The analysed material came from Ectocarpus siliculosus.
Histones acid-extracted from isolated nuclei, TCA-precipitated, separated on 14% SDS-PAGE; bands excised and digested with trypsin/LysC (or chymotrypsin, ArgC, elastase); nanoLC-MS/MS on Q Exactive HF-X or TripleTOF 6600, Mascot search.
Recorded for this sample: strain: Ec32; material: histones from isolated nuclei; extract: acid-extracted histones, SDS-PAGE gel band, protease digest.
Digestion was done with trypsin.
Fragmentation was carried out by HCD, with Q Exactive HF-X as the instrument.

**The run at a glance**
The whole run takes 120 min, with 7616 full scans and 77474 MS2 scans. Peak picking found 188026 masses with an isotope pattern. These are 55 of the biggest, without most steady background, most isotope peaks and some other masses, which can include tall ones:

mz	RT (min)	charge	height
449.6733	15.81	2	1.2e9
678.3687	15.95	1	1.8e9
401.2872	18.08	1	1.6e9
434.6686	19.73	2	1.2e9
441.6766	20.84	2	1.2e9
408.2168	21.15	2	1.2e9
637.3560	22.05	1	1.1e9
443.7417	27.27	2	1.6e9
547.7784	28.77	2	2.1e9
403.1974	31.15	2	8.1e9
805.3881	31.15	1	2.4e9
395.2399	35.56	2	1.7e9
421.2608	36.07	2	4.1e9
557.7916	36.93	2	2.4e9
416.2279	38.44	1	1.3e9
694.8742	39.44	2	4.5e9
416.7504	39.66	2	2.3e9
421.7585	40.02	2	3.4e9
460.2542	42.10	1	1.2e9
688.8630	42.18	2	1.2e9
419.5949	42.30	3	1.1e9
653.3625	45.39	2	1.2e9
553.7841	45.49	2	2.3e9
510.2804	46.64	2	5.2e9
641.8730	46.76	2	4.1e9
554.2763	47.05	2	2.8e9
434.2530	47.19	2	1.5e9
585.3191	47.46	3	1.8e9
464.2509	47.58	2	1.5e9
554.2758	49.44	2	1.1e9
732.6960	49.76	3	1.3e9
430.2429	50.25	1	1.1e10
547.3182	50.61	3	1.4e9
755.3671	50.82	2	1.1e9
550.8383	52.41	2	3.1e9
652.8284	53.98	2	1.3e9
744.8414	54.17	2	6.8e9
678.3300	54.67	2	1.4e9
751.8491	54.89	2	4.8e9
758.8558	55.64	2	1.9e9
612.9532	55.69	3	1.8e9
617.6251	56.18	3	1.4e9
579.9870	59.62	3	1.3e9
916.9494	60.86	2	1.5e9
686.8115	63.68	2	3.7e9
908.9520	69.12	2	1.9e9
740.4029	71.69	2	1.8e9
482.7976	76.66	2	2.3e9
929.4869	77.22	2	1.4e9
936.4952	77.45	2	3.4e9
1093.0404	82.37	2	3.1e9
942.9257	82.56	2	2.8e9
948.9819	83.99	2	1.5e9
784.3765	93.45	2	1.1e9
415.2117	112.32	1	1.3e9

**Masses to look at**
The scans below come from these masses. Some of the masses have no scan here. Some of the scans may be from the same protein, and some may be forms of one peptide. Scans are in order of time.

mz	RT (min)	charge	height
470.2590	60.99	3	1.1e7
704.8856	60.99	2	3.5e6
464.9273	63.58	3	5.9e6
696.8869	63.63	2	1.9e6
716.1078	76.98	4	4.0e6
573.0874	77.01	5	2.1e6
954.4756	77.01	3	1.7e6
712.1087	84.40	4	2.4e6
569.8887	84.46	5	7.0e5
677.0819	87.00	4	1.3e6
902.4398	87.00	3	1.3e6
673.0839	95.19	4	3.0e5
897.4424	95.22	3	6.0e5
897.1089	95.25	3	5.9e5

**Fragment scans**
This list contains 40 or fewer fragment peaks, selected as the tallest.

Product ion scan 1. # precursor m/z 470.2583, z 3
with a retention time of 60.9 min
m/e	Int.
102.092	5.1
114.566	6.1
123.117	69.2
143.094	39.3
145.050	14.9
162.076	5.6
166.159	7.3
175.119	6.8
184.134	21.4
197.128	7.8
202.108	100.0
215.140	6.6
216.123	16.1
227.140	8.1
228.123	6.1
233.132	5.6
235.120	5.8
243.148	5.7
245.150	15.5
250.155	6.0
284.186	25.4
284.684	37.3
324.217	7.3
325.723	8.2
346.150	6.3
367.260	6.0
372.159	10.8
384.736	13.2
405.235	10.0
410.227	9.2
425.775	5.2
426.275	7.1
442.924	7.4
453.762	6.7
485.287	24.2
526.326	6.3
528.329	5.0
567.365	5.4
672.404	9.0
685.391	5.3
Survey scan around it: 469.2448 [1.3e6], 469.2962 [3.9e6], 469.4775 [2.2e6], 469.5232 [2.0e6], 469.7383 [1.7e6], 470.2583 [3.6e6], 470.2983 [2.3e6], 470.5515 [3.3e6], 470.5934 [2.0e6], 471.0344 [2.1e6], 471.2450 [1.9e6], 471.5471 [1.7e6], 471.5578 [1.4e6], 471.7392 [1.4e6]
Identified fragments: b3-18 372.159 | y7^2+ 405.235 | y6 672.404 | y1 175.119 | y8^2+ 453.762 | a2 215.140
Assignment: EIM(+15.99)IPHGLVIDR
Confidence: strong, 90%

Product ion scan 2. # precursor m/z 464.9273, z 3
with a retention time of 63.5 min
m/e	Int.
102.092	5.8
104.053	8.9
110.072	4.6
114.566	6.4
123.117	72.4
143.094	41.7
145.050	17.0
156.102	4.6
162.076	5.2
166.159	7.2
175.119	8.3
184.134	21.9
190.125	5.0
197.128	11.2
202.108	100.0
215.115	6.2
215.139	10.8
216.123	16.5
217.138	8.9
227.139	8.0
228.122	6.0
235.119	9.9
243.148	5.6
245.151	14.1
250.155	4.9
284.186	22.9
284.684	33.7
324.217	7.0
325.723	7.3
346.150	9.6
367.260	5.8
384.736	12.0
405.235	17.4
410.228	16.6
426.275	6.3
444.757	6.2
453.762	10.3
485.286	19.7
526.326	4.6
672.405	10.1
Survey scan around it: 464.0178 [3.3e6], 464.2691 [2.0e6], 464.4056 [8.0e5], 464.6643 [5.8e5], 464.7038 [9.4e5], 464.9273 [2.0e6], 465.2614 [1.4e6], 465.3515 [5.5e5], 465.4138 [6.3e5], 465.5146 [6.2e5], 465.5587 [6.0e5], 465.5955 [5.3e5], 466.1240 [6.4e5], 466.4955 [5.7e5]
Relative to scan 1, the neutral mass is about 15.99 Da lighter. Recurring here: that scan's y1, y6, y7^2+ and y8^2+.
Identified fragments: y7^2+ 405.235 | a2 215.139 | y8^2+ 453.762 | y6 672.405 | immonium M 104.053 | y1 175.119 | y8-18^2+ 444.757 | immonium H 110.072
Assignment: EIMIPHGLVIDR
Confidence: strong, 90%

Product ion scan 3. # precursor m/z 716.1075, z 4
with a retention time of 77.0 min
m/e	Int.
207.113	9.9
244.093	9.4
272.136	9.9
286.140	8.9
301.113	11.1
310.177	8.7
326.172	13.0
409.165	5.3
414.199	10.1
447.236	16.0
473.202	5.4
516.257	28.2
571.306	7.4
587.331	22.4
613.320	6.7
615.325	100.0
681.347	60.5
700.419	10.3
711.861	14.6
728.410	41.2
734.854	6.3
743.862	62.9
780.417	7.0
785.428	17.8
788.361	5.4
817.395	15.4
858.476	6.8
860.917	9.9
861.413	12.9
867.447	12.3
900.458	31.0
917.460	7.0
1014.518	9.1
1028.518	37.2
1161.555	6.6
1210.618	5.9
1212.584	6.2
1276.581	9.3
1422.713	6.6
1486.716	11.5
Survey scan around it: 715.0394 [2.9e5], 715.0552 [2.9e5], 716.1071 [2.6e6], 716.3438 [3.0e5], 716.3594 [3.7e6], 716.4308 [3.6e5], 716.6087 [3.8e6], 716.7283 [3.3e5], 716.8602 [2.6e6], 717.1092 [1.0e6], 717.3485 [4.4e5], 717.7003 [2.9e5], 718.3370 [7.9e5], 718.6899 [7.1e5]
Identified fragments: b5 615.325 | y12^2+ 743.862 | y5 681.347 | b6 728.410 | b9 1028.518 | b8 900.458 | b4 516.257 | a5 587.331 | b7 785.428 | y3 447.236 | y13^2+ 817.395 | y12-64^2+ 711.861 | internal PLD 326.172 | y14^2+ isotope 861.413 | y7 867.447 | y12 1486.716 | internal GDQ 301.113 | a6 700.419 | internal IGDQ 414.199 | y14^2+ 860.917 | b2 272.136 | internal DQ 244.093 | y10 1276.581 | y8 1014.518 | internal IGD 286.140 | y2 310.177 | b10^2+ 571.306 | y15^2+ 917.460 | y6 780.417 | y12-64 1422.713 | y9 1161.555 | y12-18^2+ 734.854 | y10-64 1212.584 | b11-18 1210.618
Assignment: RDPFVIGDQLSFPLDM(+15.99)FSVPHHYK
Confidence: very strong, 99%

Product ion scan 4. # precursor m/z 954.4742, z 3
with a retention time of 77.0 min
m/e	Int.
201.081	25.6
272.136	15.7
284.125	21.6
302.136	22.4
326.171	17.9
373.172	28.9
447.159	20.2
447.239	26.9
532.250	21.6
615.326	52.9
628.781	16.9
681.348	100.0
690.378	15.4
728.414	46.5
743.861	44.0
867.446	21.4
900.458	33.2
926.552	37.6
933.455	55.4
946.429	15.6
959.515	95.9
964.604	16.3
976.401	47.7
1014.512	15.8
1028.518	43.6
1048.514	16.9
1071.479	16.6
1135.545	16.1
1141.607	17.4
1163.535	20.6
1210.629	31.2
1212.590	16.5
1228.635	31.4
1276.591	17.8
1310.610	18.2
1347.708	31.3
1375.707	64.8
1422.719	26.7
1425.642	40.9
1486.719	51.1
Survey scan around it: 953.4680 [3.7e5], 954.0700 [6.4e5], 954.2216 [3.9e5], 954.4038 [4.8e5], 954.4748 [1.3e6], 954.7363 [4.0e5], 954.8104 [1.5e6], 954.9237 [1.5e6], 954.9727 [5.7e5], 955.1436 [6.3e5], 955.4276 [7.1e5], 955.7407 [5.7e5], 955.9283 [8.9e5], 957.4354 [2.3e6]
Same neutral mass as scan 3, at another charge and at about the same time. The peaks in common include that scan's b9, y3, y5, y7, y8, y10, y12 and y12^2+.
Identified fragments: y5 681.348 | b12 1375.707 | b5 615.326 | y12 1486.719 | b6 728.414 | y12^2+ 743.861 | b9 1028.518 | b8 900.458 | b11 1228.635 | a12 1347.708 | b11-18 1210.629 | y3 447.239 | y12-64 1422.719 | y7 867.446 | internal PLD 326.171 | y10 1276.591 | b10 1141.607 | y10-64 1212.590 | y8 1014.512 | b2 272.136
Assignment: RDPFVIGDQLSFPLDM(+15.99)FSVPHHYK
Confidence: very strong, 99%

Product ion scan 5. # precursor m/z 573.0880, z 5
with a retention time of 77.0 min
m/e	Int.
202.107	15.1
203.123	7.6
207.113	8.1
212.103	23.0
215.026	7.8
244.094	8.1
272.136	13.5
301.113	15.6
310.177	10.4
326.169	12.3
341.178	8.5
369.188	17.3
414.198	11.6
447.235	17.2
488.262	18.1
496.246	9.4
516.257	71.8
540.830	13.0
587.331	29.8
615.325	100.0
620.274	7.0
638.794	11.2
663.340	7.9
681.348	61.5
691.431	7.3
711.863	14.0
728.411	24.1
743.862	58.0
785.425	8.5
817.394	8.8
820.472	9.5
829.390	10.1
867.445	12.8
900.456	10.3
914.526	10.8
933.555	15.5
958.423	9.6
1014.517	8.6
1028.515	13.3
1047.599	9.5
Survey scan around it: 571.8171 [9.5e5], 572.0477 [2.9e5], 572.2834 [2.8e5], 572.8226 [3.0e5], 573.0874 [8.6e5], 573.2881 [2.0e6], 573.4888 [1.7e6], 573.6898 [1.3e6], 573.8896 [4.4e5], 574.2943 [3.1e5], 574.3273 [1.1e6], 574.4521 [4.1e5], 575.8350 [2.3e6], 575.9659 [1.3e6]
The same neutral mass as scan 3, at another charge and at about the same time. Shared peaks include scan 3's b9, y2, y3, y5, y7, y8, y12^2+ and y13^2+.
Identified fragments: b5 615.325 | b4 516.257 | y5 681.348 | y12^2+ 743.862 | a5 587.331 | b6 728.411 | a4 488.262 | b3 369.188 | y3 447.235 | internal GDQ 301.113 | y12-64^2+ 711.863 | b2 272.136 | b9 1028.515 | y7 867.445 | internal PLD 326.169 | internal IGDQ 414.198 | y10^2+ 638.794 | y2 310.177 | b8 900.456 | y12^3+ 496.246 | y13^2+ 817.394 | y8 1014.517 | b7 785.425 | y5^2+ 341.178 | internal DQ 244.094 | internal PLDM(+15.99)F 620.274
Assignment: RDPFVIGDQLSFPLDM(+15.99)FSVPHHYK
Confidence: very strong, 99%

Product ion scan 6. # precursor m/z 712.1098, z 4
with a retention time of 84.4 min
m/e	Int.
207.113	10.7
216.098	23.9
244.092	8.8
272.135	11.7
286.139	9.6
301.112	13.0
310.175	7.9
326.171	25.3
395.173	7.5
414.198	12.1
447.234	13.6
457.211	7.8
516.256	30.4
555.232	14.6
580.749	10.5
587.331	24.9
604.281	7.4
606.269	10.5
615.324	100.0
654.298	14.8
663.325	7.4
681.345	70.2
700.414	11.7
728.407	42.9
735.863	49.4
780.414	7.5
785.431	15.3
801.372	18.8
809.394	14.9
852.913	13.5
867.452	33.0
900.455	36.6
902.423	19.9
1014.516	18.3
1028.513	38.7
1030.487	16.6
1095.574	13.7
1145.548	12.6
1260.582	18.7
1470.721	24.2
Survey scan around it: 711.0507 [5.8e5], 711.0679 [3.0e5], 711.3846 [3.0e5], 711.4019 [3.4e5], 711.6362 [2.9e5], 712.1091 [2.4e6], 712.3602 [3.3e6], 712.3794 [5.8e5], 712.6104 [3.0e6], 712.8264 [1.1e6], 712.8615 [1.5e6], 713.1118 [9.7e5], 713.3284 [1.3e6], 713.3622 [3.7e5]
Against scan 4, the neutral mass is about 15.99 Da lighter. Shared peaks include scan 4's b5, b6, b8, b9, y3, y5, y7 and y8. Moved by the same mass, divided by the ion's charge: scan 4's y10 to 1260.582, y12 to 1470.721, y12^2+ to 735.863.
Identified fragments: b5 615.324 | y5 681.345 | y12^2+ 735.863 | b6 728.407 | b9 1028.513 | b8 900.455 | y7 867.452 | b4 516.256 | internal PLD 326.171 | a5 587.331 | y12 1470.721 | internal DQ-28 216.098 | y10 1260.582 | y8 1014.516 | b7 785.431 | y13^2+ 809.394 | y3 447.234 | y14^2+ 852.913 | internal GDQ 301.112 | y9 1145.548 | internal IGDQ 414.198 | a6 700.414 | b2 272.135 | internal IGD 286.139 | internal DQ 244.092 | y2 310.175 | internal PLDM 457.211 | y6 780.414 | internal PLDMF 604.281
Assignment: RDPFVIGDQLSFPLDMFSVPHHYK
Confidence: very strong, 99%

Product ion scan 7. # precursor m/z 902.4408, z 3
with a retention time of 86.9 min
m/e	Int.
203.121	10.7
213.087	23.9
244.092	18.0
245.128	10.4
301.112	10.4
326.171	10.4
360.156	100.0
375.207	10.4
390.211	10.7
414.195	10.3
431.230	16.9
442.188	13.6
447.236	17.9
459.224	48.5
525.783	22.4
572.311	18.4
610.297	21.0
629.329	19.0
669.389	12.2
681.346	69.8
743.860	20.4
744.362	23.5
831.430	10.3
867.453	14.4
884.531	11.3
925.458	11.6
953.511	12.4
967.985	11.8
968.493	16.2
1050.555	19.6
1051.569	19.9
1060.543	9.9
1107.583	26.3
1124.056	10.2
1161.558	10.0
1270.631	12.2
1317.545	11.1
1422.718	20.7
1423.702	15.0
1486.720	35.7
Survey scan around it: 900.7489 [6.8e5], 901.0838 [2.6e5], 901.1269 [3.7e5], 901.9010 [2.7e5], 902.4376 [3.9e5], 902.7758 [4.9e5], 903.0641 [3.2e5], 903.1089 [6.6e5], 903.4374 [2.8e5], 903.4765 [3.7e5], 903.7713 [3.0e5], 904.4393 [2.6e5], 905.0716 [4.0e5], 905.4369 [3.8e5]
Compared with scan 4, this peptide measures about 156.10 Da lighter. Shared peaks include scan 4's y3, y5, y7, y12 and y12^2+. Shifted by that mass: scan 4's b5 to 459.224 (b4 here), b6 to 572.311 (b5 here), b8 to 744.362 (b7 here).
Identified fragments: b3 360.156 | y5 681.346 | b4 459.224 | y12 1486.720 | b2 213.087 | b7 744.362 | y12-64 1422.718 | y12^2+ 743.860 | b6 629.329 | b5 572.311 | internal DQ 244.092 | y3 447.236 | a4 431.230 | y7 867.453 | internal PLD 326.171 | internal PF 245.128 | y19^2+ 1124.056 | y9 1161.558
Assignment: DPFVIGDQLSFPLDM(+15.99)FSVPHHYK
Confidence: very strong, 99%

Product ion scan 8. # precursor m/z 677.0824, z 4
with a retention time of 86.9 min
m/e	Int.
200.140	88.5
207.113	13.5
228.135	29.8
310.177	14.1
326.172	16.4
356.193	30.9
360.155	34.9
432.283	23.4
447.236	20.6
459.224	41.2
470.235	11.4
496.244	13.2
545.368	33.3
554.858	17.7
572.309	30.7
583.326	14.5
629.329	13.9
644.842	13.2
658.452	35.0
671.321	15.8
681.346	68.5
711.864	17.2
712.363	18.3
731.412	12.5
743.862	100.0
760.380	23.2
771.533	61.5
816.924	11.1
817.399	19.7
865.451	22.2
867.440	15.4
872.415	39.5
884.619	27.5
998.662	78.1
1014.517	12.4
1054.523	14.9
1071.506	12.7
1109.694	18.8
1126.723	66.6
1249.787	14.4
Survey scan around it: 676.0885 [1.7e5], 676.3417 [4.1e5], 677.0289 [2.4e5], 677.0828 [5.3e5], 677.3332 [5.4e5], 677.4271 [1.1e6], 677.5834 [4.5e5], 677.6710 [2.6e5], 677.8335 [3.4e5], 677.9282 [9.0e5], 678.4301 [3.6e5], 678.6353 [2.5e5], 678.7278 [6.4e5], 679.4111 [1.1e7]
Same neutral mass as scan 7, at another charge and at about the same time. Recurring here: scan 7's b3, b4, b5, b6, y3, y5, y7 and y12^2+.
Identified fragments: y12^2+ 743.862 | y5 681.346 | b4 459.224 | b8 872.415 | b3 360.155 | b5 572.309 | y3 447.236 | y13^2+ 817.399 | y12-64^2+ isotope 712.363 | y12-64^2+ 711.864 | internal PLD 326.172 | y7 867.440 | b10-18 1054.523 | y2 310.177 | b6 629.329 | y12^3+ 496.244 | y8 1014.517
Assignment: DPFVIGDQLSFPLDM(+15.99)FSVPHHYK
Confidence: very strong, 99%
Looks chimeric with: NLQNLLILTAIK [z=2] - b2 228.135 | b3 356.193 | y4 432.283 | b4 470.235 | y5 545.368 | y6 658.452 | y7 771.533 | y8 884.619 | y9 998.662 | y10 1126.723

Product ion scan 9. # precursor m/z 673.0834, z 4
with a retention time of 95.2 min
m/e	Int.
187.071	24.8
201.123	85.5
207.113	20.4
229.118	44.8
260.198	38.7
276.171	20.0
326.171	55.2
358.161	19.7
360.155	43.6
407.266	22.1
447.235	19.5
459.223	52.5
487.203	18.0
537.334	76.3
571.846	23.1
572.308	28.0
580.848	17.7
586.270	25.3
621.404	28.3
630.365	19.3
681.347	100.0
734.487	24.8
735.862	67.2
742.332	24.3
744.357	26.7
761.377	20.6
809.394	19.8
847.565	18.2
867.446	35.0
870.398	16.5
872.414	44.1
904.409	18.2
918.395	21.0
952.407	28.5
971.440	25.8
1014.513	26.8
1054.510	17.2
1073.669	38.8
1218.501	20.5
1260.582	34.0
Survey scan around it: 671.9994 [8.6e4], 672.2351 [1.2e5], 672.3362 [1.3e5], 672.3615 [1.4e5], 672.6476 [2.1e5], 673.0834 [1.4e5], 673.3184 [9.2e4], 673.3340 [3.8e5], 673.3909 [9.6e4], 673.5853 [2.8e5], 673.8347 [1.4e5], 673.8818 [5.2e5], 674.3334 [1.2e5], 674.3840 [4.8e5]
Compared with scan 8, the neutral mass is about 16.00 Da lighter. Shared peaks include that scan's b3, b4, b5, b8, y3, y5, y7 and y8. Shifted by that mass, divided by the ion's charge: that scan's y12^2+ to 735.862, y13^2+ to 809.394.
Identified fragments: y5 681.347 | y12^2+ 735.862 | internal PLD 326.171 | b4 459.223 | b8 872.414 | b3 360.155 | y7 867.446 | y10 1260.582 | b5 572.308 | y8 1014.513 | b7 744.357 | y13^2+ 809.394 | y3 447.235 | b10-18 1054.510
Assignment: DPFVIGDQLSFPLDMFSVPHHYK
Confidence: very strong, 99%

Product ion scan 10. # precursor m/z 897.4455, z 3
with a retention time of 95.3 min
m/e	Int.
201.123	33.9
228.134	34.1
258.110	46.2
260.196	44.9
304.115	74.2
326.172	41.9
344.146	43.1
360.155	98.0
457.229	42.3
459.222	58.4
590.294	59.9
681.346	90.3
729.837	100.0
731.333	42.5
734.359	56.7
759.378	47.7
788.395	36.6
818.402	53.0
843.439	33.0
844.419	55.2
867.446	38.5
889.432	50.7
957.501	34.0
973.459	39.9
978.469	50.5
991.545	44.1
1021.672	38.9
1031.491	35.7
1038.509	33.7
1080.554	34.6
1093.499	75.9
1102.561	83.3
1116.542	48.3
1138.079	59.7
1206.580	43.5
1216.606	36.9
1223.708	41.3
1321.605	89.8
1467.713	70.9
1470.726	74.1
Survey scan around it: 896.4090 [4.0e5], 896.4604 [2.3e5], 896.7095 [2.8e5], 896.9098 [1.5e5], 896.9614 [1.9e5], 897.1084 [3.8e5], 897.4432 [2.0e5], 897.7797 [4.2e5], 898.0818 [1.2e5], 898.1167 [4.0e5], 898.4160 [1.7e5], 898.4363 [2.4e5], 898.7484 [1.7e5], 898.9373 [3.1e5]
Identified fragments: b3 360.155 | y5 681.346 | y12 1470.726 | b4 459.222 | y7 867.446
Assignment: DPFVIGDQLSFPLDMFSVPHHYK selected as M+1
Confidence: weak, 55%
Lower-ranked matches: DPFVIGDQ(+0.98)LSFPLDMFSVPHHYK, very weak, 5%
The 1 Da shift has two readings: isotope or deamidation.

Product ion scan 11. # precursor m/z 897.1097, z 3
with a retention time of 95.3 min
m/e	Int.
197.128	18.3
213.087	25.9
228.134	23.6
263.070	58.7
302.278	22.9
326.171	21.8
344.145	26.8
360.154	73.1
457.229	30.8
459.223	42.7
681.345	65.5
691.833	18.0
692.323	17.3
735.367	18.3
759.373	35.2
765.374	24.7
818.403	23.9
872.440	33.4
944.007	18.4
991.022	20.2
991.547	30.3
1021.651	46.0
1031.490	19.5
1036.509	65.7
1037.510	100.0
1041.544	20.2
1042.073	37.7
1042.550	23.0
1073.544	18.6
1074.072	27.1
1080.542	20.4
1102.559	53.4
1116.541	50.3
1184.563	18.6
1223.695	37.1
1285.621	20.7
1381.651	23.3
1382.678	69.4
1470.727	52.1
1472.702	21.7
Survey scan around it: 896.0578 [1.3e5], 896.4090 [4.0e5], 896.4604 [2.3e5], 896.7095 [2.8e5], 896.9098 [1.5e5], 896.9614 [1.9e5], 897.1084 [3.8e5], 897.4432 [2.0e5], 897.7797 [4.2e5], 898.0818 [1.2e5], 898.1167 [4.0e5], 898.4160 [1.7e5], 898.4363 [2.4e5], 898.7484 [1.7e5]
The same neutral mass as scan 9, at another charge and at about the same time. The peaks in common include scan 9's b3, b4 and y5.
Identified fragments: b3 360.154 | y5 681.345 | y12 1470.727 | b4 459.223 | b2 213.087
Assignment: DPFVIGDQLSFPLDMFSVPHHYK
Confidence: weak, 60%

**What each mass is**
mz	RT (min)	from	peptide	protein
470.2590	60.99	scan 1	EIM(+15.99)IPHGLVIDR	Hypoxanthine phosphoribosyltransferase (D7FQD8)
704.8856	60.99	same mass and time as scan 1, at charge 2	EIM(+15.99)IPHGLVIDR	Hypoxanthine phosphoribosyltransferase (D7FQD8)
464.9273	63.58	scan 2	EIMIPHGLVIDR	Hypoxanthine phosphoribosyltransferase (D7FQD8)
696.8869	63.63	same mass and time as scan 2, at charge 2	EIMIPHGLVIDR	Hypoxanthine phosphoribosyltransferase (D7FQD8)
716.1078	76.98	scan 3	RDPFVIGDQLSFPLDM(+15.99)FSVPHHYK	Hypoxanthine phosphoribosyltransferase (D7FQD8)
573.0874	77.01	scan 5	RDPFVIGDQLSFPLDM(+15.99)FSVPHHYK	Hypoxanthine phosphoribosyltransferase (D7FQD8)
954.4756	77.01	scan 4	RDPFVIGDQLSFPLDM(+15.99)FSVPHHYK	Hypoxanthine phosphoribosyltransferase (D7FQD8)
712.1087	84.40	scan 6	RDPFVIGDQLSFPLDMFSVPHHYK	Hypoxanthine phosphoribosyltransferase (D7FQD8)
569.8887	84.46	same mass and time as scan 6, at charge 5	RDPFVIGDQLSFPLDMFSVPHHYK	Hypoxanthine phosphoribosyltransferase (D7FQD8)
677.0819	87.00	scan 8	DPFVIGDQLSFPLDM(+15.99)FSVPHHYK	Hypoxanthine phosphoribosyltransferase (D7FQD8)
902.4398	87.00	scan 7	DPFVIGDQLSFPLDM(+15.99)FSVPHHYK	Hypoxanthine phosphoribosyltransferase (D7FQD8)
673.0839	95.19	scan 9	DPFVIGDQLSFPLDMFSVPHHYK	Hypoxanthine phosphoribosyltransferase (D7FQD8)
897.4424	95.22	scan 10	DPFVIGDQLSFPLDMFSVPHHYK selected as M+1 (uncertain)	Hypoxanthine phosphoribosyltransferase (D7FQD8), if the peptide is right
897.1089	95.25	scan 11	DPFVIGDQLSFPLDMFSVPHHYK (uncertain)	Hypoxanthine phosphoribosyltransferase (D7FQD8), if the peptide is right

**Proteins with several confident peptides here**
- Scans 1, 2, 3, 4, 5, 6, 7, 8 and 9: 3 peptides of Hypoxanthine phosphoribosyltransferase (Esi_0002_0301, D7FQD8). These scans cover residues 24-47 and 52-63 of its 240 residues. Scans 10 and 11 may belong here too.